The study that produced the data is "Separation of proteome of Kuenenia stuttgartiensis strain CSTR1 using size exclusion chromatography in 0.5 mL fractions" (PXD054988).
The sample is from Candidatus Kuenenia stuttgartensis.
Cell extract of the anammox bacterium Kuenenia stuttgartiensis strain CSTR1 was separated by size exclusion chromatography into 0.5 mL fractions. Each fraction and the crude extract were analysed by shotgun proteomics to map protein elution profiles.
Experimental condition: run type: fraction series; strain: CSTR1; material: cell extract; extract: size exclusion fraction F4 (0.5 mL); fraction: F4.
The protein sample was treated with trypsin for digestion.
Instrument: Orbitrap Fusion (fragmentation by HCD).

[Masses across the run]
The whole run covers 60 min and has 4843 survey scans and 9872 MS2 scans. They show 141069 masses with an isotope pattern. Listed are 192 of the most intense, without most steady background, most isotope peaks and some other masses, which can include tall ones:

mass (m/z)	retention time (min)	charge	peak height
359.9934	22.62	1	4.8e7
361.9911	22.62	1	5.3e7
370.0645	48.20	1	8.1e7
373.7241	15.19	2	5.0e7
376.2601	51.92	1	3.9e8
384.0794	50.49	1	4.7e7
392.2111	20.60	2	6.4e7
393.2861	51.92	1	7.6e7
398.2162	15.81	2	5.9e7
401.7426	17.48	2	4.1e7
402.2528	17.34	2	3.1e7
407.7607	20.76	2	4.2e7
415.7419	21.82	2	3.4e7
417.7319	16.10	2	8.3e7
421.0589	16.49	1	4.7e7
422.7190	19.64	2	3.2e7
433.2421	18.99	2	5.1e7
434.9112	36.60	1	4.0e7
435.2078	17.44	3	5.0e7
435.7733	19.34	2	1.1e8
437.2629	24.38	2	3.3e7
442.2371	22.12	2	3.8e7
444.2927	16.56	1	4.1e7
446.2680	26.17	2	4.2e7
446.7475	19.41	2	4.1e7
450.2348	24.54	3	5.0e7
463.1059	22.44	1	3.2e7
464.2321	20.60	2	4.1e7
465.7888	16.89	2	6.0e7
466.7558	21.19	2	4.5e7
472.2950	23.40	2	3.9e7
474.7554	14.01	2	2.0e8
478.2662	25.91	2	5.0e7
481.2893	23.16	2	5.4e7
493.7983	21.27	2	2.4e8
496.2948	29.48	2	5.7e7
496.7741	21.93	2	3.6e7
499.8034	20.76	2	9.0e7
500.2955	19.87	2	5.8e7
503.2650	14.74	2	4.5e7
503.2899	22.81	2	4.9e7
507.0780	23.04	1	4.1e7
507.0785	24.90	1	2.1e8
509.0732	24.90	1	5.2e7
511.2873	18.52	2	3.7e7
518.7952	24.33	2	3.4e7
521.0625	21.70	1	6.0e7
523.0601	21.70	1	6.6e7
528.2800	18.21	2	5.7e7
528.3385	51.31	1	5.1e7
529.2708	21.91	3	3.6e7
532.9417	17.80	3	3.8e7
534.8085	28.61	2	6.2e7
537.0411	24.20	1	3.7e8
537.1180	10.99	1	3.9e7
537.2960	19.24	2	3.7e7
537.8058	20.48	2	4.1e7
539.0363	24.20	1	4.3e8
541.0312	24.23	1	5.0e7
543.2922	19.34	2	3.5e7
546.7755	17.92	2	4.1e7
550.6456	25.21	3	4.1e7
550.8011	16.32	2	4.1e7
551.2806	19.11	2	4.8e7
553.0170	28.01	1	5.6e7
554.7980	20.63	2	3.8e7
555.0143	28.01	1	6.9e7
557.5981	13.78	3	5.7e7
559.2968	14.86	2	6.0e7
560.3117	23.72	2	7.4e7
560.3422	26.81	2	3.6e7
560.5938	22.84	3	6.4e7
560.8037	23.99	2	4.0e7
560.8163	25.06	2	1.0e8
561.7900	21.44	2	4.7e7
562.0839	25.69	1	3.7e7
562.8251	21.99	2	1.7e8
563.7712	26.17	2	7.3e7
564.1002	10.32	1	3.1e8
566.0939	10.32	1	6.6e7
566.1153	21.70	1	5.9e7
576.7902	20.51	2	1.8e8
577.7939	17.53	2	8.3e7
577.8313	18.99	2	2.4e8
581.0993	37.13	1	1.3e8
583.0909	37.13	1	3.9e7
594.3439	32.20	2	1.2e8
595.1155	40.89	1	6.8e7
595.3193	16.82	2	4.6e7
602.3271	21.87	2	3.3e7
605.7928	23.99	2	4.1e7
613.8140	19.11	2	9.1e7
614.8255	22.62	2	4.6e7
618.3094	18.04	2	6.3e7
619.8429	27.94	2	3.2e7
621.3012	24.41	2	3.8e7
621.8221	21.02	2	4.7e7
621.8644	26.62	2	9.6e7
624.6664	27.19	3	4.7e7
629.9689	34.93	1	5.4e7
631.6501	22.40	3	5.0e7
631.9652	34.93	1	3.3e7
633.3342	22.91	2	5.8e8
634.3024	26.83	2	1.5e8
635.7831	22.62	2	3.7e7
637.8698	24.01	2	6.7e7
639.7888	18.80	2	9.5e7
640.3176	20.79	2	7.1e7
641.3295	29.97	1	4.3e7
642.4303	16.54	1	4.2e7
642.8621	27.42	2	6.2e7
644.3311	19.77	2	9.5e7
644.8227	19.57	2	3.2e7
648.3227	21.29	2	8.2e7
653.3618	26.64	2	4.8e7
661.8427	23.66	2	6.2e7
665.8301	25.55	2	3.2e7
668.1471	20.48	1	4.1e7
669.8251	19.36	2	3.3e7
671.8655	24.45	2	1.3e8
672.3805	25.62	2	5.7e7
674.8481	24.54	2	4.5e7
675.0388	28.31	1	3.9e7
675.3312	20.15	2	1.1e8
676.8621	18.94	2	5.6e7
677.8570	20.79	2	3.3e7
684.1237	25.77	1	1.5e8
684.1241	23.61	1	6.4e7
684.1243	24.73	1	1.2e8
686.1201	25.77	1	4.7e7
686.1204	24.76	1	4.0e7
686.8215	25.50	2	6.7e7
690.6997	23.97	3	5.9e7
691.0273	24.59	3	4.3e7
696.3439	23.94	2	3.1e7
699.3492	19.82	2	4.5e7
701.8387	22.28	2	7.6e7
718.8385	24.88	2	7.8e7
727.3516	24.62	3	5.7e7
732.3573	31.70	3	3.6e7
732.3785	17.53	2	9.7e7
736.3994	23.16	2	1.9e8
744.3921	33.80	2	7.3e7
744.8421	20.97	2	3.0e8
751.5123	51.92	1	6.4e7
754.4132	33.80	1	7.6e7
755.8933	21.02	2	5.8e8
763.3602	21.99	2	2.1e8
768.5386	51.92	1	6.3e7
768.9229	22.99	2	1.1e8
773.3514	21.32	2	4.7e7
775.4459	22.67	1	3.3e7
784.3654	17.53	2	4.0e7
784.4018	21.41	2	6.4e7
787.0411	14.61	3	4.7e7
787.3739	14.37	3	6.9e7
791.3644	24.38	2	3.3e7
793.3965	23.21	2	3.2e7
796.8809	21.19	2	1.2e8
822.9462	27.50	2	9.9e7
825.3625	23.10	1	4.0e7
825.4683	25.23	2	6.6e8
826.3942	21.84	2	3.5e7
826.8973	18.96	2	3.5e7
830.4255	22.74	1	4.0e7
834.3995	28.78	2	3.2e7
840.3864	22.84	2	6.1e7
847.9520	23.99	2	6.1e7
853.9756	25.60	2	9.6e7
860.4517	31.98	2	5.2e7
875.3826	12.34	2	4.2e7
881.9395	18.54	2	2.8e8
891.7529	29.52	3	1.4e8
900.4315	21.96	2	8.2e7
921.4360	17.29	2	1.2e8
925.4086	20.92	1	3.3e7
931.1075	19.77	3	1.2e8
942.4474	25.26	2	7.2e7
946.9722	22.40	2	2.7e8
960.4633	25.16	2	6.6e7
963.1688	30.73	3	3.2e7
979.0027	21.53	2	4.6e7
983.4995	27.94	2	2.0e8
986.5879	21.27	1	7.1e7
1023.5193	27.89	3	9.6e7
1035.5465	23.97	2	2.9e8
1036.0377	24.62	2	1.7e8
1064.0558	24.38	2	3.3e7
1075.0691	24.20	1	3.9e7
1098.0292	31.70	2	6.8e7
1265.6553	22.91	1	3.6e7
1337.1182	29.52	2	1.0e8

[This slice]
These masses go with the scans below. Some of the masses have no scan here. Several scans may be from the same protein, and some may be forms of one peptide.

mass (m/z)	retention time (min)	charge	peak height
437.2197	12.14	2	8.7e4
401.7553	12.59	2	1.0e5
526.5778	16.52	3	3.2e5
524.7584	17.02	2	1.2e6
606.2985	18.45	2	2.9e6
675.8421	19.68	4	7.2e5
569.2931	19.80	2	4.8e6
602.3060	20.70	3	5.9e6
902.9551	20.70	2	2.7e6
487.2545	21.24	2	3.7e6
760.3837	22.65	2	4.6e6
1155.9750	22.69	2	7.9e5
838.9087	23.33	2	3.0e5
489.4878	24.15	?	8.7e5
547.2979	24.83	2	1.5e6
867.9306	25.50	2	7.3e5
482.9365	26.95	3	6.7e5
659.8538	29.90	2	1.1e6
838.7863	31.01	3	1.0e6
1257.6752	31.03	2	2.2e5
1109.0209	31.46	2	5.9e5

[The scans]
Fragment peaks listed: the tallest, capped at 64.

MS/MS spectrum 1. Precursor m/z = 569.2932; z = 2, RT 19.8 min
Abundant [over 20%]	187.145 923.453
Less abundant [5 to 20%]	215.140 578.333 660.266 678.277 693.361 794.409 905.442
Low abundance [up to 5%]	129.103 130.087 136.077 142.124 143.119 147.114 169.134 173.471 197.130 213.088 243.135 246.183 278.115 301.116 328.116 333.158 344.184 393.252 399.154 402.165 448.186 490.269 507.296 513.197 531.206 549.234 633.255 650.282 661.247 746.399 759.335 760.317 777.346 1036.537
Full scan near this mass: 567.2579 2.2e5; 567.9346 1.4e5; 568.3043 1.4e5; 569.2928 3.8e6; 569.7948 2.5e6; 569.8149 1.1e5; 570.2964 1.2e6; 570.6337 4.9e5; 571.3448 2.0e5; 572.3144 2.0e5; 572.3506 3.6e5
Call: TIETDANFVK
Probability: 99%
Interpreted peaks: 147.11: y1; 246.18: y2; 393.25: y3; 507.30: y4; 578.33: y5; 693.36: y6; 794.41: y7; 923.45: y8; 1036.54: y9; 215.14: b2; 344.18: b3; 129.10: y1-H2O; 130.09: y1-NH3; 490.27: y4-NH3; 905.44: y8-H2O; 197.13: b2-H2O; 187.15: a2; 243.14: int IE; 301.12: int DAN; 333.16: int ANF; 402.17: int TDAN; 448.19: int DANF

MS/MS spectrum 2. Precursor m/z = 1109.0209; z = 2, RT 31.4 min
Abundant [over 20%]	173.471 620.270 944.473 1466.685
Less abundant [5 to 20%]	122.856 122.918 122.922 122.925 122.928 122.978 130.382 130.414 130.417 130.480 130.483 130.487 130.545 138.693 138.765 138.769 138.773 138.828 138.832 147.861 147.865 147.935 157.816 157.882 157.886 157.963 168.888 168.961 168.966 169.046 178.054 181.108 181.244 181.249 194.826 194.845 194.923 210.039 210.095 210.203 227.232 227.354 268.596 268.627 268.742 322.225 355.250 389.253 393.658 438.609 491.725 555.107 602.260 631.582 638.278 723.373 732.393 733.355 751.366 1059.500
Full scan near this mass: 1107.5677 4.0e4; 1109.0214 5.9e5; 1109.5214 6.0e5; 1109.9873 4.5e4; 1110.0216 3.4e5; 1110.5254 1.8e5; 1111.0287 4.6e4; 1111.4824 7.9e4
Call: TGYTASGIPYFDPDVEDLTR
Probability: 90%
Interpreted peaks: 389.25: y3; 732.39: y6; 944.47: y8; 1059.50: y9; 1466.69: y12; 638.28: b7; 751.37: b8; 620.27: b7-H2O; 733.36: b8-H2O; 723.37: a8

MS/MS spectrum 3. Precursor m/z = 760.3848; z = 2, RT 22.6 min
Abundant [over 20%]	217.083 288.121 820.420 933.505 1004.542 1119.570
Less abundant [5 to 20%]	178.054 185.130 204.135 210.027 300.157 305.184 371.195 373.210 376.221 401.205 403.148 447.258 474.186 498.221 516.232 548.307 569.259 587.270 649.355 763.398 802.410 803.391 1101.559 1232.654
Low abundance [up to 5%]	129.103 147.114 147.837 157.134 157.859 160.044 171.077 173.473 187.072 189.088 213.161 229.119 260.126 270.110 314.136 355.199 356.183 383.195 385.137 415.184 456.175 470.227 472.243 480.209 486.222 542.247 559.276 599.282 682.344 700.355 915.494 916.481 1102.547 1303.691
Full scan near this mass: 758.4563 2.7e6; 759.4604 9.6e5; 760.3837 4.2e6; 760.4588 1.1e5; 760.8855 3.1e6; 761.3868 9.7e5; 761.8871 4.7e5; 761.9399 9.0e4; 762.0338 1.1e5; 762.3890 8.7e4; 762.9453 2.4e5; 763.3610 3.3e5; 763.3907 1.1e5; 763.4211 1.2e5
Call: TDALDALGNTTAATGK
Probability: 99%
Interpreted peaks: 147.11: y1; 204.14: y2; 305.18: y3; 376.22: y4; 447.26: y5; 548.31: y6; 649.36: y7; 763.40: y8; 820.42: y9; 933.51: y10; 1004.54: y11; 1119.57: y12; 1232.65: y13; 1303.69: y14; 217.08: b2; 288.12: b3; 401.21: b4; 516.23: b5; 587.27: b6; 700.36: b7; 129.10: y1-H2O; 802.41: y9-H2O; 803.39: y9-NH3; 915.49: y10-H2O; 916.48: y10-NH3; 1101.56: y12-H2O; 1102.55: y12-NH3; 270.11: b3-H2O; 383.20: b4-H2O; 498.22: b5-H2O; 569.26: b6-H2O; 682.34: b7-H2O; 189.09: a2; 260.13: a3; 373.21: a4; 559.28: a6; 157.13: int AL-CO; 185.13: int AL; 187.07: int DA; 229.12: int LD; 300.16: int DAL; 371.20: int ALDA; 415.18: int DALD

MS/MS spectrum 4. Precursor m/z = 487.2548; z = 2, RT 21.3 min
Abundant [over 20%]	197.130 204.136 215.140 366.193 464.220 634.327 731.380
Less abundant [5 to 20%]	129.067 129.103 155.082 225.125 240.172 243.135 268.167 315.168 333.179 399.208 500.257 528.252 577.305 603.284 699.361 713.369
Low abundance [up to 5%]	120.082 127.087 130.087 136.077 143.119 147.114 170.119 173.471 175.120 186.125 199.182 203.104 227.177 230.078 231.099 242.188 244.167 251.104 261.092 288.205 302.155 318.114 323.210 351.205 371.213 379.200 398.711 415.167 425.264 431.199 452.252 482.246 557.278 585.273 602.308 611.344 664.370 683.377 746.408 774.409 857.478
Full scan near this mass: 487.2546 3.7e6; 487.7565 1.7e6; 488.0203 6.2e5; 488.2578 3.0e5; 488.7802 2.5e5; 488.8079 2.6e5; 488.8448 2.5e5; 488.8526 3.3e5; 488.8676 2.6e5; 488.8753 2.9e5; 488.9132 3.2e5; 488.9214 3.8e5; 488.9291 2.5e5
Call: EIPGIMEGK
Probability: 99%
Interpreted peaks: 147.11: y1; 204.14: y2; 333.18: y3; 464.22: y4; 577.31: y5; 634.33: y6; 731.38: y7; 366.19: y7²⁺; 243.14: b2; 129.10: y1-H2O; 130.09: y1-NH3; 186.13: y2-H2O; 315.17: y3-H2O; 713.37: y7-H2O; 225.13: b2-H2O; 379.20: b4-H2O; 215.14: a2; 127.09: int PG-CO; 155.08: int PG; 261.09: int ME; 268.17: int IPG; 302.16: int GIM; 318.11: int MEG; 399.21: int PGIM; 431.20: int GIME; 528.25: int PGIME; 585.27: int PGIMEG

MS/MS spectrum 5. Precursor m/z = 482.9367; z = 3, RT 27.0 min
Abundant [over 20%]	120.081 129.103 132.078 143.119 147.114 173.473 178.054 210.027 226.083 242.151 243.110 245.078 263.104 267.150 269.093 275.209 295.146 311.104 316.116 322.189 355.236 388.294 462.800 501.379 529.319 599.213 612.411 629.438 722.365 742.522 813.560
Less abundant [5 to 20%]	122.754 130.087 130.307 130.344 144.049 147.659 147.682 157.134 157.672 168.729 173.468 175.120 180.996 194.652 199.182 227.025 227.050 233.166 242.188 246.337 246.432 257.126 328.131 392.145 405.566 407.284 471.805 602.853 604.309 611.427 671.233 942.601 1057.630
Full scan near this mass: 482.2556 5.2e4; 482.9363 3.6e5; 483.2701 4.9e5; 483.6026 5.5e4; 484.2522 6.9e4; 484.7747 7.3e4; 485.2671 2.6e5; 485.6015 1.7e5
Call: NQFDEAIQLLKK
Probability: 99%
Interpreted peaks: 147.11: y1; 275.21: y2; 388.29: y3; 194.65: y3²⁺; 501.38: y4; 629.44: y5; 742.52: y6; 813.56: y7; 407.28: y7²⁺; 942.60: y8; 471.81: y8²⁺; 1057.63: y9; 529.32: y9²⁺; 602.85: y10²⁺; 243.11: b2; 129.10: y1-H2O; 130.09: y1-NH3; 612.41: y5-NH3; 462.80: y8-H2O²⁺; 226.08: b2-NH3; 242.15: int IQ; 242.19: int LK; 245.08: int DE; 263.10: int FD; 316.12: int DEA; 355.24: int IQL; 392.15: int FDE; 120.08: immonium F

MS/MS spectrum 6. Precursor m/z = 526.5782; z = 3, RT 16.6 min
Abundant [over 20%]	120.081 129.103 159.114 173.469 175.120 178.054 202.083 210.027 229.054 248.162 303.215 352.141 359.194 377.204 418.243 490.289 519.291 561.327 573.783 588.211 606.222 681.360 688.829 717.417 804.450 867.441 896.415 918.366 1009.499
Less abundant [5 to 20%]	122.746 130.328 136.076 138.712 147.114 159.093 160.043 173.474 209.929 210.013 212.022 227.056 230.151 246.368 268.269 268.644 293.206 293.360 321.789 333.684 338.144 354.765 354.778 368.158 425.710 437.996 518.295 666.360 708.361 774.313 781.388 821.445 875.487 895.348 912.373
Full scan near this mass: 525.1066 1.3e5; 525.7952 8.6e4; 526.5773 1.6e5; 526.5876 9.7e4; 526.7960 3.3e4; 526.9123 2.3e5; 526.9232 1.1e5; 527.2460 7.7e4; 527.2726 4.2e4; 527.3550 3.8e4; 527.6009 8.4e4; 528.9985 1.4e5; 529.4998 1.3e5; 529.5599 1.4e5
Call: SNTEHIDDFTDKR
Probability: 99%
Interpreted peaks: 175.12: y1; 303.22: y2; 418.24: y3; 519.29: y4; 666.36: y5; 333.68: y5²⁺; 781.39: y6; 896.42: y7; 1009.50: y8; 573.78: y9²⁺; 688.83: y11²⁺; 202.08: b2; 912.37: b8; 895.35: b8-NH3; 368.16: int TEH; 120.08: immonium F

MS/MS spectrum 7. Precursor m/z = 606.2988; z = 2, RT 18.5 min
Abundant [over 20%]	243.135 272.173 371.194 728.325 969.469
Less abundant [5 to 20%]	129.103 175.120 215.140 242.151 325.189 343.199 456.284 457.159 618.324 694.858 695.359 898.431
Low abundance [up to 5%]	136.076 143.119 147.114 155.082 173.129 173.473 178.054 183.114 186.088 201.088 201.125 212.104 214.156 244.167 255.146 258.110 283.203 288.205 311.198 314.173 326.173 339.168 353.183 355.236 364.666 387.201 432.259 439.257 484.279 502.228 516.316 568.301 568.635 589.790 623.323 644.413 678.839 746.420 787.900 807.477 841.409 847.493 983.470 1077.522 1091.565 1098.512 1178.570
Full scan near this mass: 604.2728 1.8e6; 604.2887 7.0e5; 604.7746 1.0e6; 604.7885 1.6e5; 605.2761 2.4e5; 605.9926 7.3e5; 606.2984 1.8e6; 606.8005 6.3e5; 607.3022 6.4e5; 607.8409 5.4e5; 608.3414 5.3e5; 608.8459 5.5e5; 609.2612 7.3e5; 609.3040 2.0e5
Call: IEAGIPEDDPR
Probability: 99%
Interpreted peaks: 175.12: y1; 272.17: y2; 387.20: y3; 502.23: y4; 728.33: y6; 364.67: y6²⁺; 841.41: y7; 898.43: y8; 969.47: y9; 1098.51: y10; 243.14: b2; 314.17: b3; 371.19: b4; 484.28: b5; 255.15: y2-NH3; 353.18: b4-H2O; 215.14: a2; 343.20: a4; 456.28: a5; 201.09: int EA; 242.15: int AGI; 258.11: int EAG; 457.16: int PEDD

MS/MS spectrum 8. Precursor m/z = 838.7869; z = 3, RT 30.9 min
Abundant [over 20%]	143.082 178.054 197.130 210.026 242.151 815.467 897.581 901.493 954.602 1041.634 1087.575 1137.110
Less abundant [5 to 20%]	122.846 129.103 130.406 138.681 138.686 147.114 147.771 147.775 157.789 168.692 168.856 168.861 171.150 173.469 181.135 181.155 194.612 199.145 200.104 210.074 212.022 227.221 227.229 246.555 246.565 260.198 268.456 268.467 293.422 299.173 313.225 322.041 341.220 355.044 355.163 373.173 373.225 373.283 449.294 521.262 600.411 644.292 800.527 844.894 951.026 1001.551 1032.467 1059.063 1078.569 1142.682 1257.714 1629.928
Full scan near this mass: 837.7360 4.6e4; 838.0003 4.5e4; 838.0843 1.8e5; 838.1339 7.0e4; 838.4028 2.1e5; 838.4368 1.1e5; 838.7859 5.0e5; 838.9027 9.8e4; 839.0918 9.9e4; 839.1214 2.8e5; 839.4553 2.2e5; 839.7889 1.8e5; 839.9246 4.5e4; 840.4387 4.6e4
Call: AAVVGDTVGDPFKDTSGPSLNILLK
Probability: 99%
Interpreted peaks: 147.11: y1; 260.20: y2; 373.28: y3; 600.41: y5; 800.53: y7; 897.58: y8; 449.29: y8²⁺; 954.60: y9; 1041.63: y10; 1142.68: y11; 1257.71: y12; 1629.93: y15; 815.47: y15²⁺; 901.49: y17²⁺; 951.03: y18²⁺; 1001.55: y19²⁺; 1059.06: y20²⁺; 1087.58: y21²⁺; 1137.11: y22²⁺; 143.08: b2; 242.15: b3; 341.22: b4; 129.10: y1-H2O; 1078.57: y21-H2O²⁺; 313.23: a4; 171.15: int VV-CO; 199.15: int VV; 373.17: int VGDT; 373.23: int PFK

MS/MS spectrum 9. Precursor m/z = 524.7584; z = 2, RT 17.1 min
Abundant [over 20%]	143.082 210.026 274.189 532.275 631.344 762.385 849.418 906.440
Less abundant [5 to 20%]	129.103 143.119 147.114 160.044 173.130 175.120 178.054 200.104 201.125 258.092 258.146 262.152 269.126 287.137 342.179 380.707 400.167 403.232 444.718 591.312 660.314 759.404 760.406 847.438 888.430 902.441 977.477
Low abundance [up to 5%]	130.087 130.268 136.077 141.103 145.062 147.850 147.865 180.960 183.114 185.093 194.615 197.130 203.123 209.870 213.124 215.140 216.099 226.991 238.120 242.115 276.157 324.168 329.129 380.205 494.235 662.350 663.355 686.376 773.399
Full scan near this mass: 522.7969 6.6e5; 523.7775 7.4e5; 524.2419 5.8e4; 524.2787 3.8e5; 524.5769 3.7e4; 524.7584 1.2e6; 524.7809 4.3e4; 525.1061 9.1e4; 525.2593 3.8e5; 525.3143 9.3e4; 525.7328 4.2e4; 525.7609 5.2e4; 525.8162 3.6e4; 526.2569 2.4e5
Call: AAGSMVEEVR
Probability: 99%
Interpreted peaks: 175.12: y1; 274.19: y2; 403.23: y3; 532.28: y4; 631.34: y5; 762.39: y6; 849.42: y7; 906.44: y8; 977.48: y9; 143.08: b2; 200.10: b3; 287.14: b4; 888.43: y8-H2O; 444.72: y8-H2O²⁺; 269.13: b4-H2O; 400.17: b5-H2O; 145.06: int GS; 216.10: int AGS

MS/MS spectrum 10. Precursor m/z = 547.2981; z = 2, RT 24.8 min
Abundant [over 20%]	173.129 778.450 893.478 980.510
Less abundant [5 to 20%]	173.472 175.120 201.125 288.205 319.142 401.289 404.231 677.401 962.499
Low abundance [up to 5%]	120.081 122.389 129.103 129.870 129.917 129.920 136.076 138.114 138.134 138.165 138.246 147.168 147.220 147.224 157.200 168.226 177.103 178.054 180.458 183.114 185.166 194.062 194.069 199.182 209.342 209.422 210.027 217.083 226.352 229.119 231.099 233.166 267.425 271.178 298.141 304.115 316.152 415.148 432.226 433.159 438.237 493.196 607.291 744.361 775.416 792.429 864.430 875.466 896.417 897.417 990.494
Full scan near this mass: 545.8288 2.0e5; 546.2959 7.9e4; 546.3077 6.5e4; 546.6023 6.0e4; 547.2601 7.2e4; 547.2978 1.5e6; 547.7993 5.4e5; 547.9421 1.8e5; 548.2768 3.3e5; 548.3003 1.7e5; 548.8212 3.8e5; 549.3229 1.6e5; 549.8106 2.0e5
Call: ISDTEFILR
Probability: 99%
Interpreted peaks: 175.12: y1; 288.21: y2; 401.29: y3; 677.40: y5; 778.45: y6; 893.48: y7; 980.51: y8; 201.13: b2; 316.15: b3; 271.18: y2-NH3; 875.47: y7-H2O; 438.24: y7-H2O²⁺; 962.50: y8-H2O; 183.11: b2-H2O; 298.14: b3-H2O; 173.13: a2; 217.08: int DT; 231.10: int TE; 304.12: int SDT; 433.16: int SDTE; 493.20: int DTEF; 120.08: immonium F

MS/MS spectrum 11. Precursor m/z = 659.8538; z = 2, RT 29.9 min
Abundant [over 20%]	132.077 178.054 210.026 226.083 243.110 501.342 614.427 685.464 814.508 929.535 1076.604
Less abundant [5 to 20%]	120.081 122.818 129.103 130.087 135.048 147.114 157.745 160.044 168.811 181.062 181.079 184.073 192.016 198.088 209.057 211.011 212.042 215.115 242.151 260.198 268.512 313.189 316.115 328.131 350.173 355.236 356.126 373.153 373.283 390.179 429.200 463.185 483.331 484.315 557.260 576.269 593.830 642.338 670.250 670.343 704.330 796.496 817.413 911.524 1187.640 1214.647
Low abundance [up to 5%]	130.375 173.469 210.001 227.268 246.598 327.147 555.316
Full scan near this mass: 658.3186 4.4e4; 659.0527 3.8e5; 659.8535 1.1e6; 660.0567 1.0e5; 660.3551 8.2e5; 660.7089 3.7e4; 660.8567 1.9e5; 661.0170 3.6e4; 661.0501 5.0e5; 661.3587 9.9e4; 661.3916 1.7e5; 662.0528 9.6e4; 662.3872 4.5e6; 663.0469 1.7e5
Against scan 5, the neutral mass is about 128.10 Da lighter. Shared peaks include that scan's b2 and y1. Moved by the same mass: scan 5's y3 to 260.20 (y2 here), y4 to 373.28 (y3 here), y5 to 501.34 (y4 here), y6 to 614.43 (y5 here), y7 to 685.46 (y6 here).
Call: NQFDEAIQLLK
Probability: 99%
Interpreted peaks: 147.11: y1; 260.20: y2; 373.28: y3; 501.34: y4; 614.43: y5; 685.46: y6; 814.51: y7; 929.54: y8; 1076.60: y9; 243.11: b2; 390.18: b3; 129.10: y1-H2O; 130.09: y1-NH3; 483.33: y4-H2O; 484.32: y4-NH3; 796.50: y7-H2O; 911.52: y8-H2O; 1187.64: y10-NH3; 593.83: y10-H2O²⁺; 226.08: b2-NH3; 373.15: b3-NH3; 215.12: a2; 242.15: int IQ; 313.19: int AIQ; 316.12: int DEA; 355.24: int IQL; 429.20: int DEAI; 463.19: int FDEA; 120.08: immonium F

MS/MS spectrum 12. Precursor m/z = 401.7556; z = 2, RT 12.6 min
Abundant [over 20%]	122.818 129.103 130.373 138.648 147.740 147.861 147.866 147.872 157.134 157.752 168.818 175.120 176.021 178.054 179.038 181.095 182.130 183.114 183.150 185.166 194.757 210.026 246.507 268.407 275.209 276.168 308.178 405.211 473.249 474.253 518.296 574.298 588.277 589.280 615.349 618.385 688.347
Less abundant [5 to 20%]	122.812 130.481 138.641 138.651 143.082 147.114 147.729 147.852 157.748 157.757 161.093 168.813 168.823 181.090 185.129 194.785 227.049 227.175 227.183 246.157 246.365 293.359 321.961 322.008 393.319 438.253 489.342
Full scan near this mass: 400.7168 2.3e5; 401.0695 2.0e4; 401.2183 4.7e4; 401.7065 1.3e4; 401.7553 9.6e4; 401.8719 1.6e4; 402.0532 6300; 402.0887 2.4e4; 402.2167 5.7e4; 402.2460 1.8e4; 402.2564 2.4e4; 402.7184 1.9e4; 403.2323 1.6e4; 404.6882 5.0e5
Call: AIETIKK
Probability: 40%
Close rivals: none of these (60%)
Interpreted peaks: 147.11: y1; 275.21: y2; 489.34: y4; 618.39: y5; 185.13: b2; 129.10: y1-H2O; 157.13: a2

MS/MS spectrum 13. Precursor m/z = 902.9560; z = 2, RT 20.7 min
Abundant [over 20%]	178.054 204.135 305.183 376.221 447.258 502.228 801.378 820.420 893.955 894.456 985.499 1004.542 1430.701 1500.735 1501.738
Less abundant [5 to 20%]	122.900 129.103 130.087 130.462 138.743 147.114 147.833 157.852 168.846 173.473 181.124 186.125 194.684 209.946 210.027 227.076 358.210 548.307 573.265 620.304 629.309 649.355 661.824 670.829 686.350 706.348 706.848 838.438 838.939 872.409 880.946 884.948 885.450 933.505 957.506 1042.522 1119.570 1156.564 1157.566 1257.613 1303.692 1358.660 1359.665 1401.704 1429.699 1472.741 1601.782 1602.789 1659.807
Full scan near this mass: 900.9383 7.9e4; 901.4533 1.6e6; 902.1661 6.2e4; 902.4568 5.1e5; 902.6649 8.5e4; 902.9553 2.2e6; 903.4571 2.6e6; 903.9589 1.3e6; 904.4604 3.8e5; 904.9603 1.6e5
Relative to scan 3, this peptide measures about 285.14 Da heavier. Shared peaks include that scan's y5, y6, y7, y9, y10, y11, y12 and y14. Moved by the same mass: that scan's b2 to 502.23 (b4 here), b3 to 573.27 (b5 here), b4 to 686.35 (b6 here), b5 to 801.38 (b7 here), b6 to 872.41 (b8 here).
Call: ERTDALDALGNTTAATGK
Probability: 99%
Interpreted peaks: 147.11: y1; 204.14: y2; 305.18: y3; 376.22: y4; 447.26: y5; 548.31: y6; 649.36: y7; 820.42: y9; 933.51: y10; 1004.54: y11; 1119.57: y12; 1303.69: y14; 838.44: y17²⁺; 502.23: b4; 573.27: b5; 686.35: b6; 801.38: b7; 872.41: b8; 985.50: b9; 1042.52: b10; 1156.56: b11; 1257.61: b12; 629.31: b12²⁺; 1358.66: b13; 1429.70: b14; 1500.74: b15; 1601.78: b16; 129.10: y1-H2O; 130.09: y1-NH3; 186.13: y2-H2O; 358.21: y4-H2O; 1401.70: y15-NH3; 620.30: b12-H2O²⁺; 670.83: b13-H2O²⁺; 706.35: b14-H2O²⁺; 957.51: a9; 1472.74: a15; 893.96: p-H2O²⁺; 706.85: b14-H2O²⁺ M+1; 838.94: y17²⁺ M+1; 894.46: p-H2O²⁺ M+1; 1157.57: b11 M+1; 1359.67: b13 M+1; 1430.70: b14 M+1; 1501.74: b15 M+1; 1602.79: b16 M+1

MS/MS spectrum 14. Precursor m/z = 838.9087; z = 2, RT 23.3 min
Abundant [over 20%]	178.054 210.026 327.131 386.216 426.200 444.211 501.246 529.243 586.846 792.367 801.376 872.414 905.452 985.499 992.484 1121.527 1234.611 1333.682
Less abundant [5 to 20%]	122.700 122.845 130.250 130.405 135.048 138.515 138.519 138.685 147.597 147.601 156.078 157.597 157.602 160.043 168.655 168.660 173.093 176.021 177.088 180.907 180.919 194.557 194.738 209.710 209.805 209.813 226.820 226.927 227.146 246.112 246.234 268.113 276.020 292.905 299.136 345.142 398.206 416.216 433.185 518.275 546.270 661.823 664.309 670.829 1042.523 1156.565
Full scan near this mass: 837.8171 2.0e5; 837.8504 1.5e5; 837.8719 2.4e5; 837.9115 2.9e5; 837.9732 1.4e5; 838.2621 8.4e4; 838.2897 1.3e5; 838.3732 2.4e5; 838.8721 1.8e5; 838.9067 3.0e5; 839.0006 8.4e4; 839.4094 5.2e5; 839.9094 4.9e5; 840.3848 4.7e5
Relative to scan 13, the neutral mass is about 128.09 Da lighter. The peaks in common include that scan's b7, b8, b9, b10 and b11. Shifted by that mass: scan 13's y3 to 177.09 (y2 here).
Call: ERTDALDALGNTTAATG
Probability: 80%
Close rivals: none of these (20%)
Interpreted peaks: 177.09: y2; 801.38: b7; 872.41: b8; 985.50: b9; 1042.52: b10; 1156.57: b11; 670.83: b13-H2O²⁺

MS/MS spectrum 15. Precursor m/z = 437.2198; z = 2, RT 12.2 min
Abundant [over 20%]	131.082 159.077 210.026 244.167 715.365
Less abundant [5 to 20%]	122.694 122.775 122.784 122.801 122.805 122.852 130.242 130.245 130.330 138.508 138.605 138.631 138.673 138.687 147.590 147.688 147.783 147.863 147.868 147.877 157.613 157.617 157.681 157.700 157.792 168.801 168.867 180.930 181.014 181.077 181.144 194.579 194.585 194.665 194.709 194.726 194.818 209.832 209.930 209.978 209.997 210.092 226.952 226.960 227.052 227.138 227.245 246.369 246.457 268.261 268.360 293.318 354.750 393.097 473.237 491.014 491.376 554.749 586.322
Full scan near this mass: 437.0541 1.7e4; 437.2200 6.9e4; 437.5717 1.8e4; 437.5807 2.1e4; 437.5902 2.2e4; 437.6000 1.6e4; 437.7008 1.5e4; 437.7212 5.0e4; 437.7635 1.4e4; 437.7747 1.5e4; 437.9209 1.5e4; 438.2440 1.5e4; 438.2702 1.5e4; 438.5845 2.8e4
Call: SAELDNPK
Probability: 98%
Interpreted peaks: 244.17: y2; 473.24: y4; 586.32: y5; 715.37: y6; 159.08: b2; 227.14: y2-NH3; 131.08: a2

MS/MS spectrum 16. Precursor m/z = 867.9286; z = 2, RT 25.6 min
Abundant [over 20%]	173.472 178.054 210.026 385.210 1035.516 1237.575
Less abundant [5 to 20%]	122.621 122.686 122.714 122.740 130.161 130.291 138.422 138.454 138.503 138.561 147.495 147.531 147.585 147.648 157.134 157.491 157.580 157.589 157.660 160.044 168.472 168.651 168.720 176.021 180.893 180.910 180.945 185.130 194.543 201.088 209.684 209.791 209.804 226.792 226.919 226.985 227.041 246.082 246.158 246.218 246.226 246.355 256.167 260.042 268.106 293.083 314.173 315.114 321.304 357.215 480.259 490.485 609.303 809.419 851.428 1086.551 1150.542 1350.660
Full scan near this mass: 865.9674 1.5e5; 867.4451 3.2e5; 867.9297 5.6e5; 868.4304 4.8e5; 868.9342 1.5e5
Call: AIAELSDPETVEAYAR
Probability: 99%
Interpreted peaks: 246.16: y2; 480.26: y4; 609.30: y5; 809.42: y7; 1035.52: y9; 1150.54: y10; 1237.58: y11; 1350.66: y12; 185.13: b2; 256.17: b3; 385.21: b4; 157.13: a2; 357.22: a4; 314.17: int IAE

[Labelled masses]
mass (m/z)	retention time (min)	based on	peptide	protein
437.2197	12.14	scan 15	SAELDNPK	4Fe-4S ferredoxin-type domain-containing protein (Q1PXM0)
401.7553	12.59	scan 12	AIETIKK (only a guess)	Uncharacterized protein (Q1Q2M4), if the peptide is right
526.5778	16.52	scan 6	SNTEHIDDFTDKR	Similar to glycosyl transferase family 1 (Q1PUG9)
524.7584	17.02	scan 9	AAGSMVEEVR	ppa
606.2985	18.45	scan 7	IEAGIPEDDPR	ppa
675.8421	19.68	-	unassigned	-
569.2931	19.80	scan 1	TIETDANFVK	Uncharacterized protein (Q1Q2M4)
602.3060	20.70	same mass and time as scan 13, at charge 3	ERTDALDALGNTTAATGK	ppa
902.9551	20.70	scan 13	ERTDALDALGNTTAATGK	ppa
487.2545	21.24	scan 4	EIPGIMEGK	ppa
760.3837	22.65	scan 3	TDALDALGNTTAATGK	ppa
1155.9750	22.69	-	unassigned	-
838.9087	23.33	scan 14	ERTDALDALGNTTAATG (uncertain)	ppa, if the peptide is right
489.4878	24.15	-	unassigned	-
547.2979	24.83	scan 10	ISDTEFILR	4Fe-4S ferredoxin-type domain-containing protein (Q1PXM0)
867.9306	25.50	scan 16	AIAELSDPETVEAYAR	Similar to glycosyl transferase family 1 (Q1PUG9)
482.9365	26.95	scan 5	NQFDEAIQLLKK	Uncharacterized protein (Q1Q2M4)
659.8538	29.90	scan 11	NQFDEAIQLLK	Uncharacterized protein (Q1Q2M4)
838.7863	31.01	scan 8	AAVVGDTVGDPFKDTSGPSLNILLK	ppa
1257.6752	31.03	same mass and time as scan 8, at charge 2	AAVVGDTVGDPFKDTSGPSLNILLK	ppa
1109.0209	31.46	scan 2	TGYTASGIPYFDPDVEDLTR	Similar to glycosyl transferase family 1 (Q1PUG9)

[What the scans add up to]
- Scans 1, 5 and 11: 3 peptides of Uncharacterized protein (KsCSTR_19790, Q1Q2M4, Kuenenia stuttgartiensis). These scans cover residues 73-82 and 197-208 of its 234 residues. Scan 12 may belong here too.
- Scans 2, 6 and 16: 3 peptides of Similar to glycosyl transferase family 1 (kustb0129, Q1PUG9, Kuenenia stuttgartiensis). These scans cover residues 267-279 and 351-386 of its 410 residues.
- Scans 3, 4, 7, 8, 9 and 13: 6 peptides of Putative K(+)-stimulated pyrophosphate-energized sodium pump (ppa, Q1PZR6, Kuenenia stuttgartiensis). These scans cover residues 280-290, 531-548, 637-646, 651-659 and 749-773 of its 800 residues. Scan 14 may belong here too.
- Scans 10 and 15: 2 peptides of 4Fe-4S ferredoxin-type domain-containing protein (kustc1224, Q1PXM0, Kuenenia stuttgartiensis). These scans cover residues 429-445 of its 456 residues.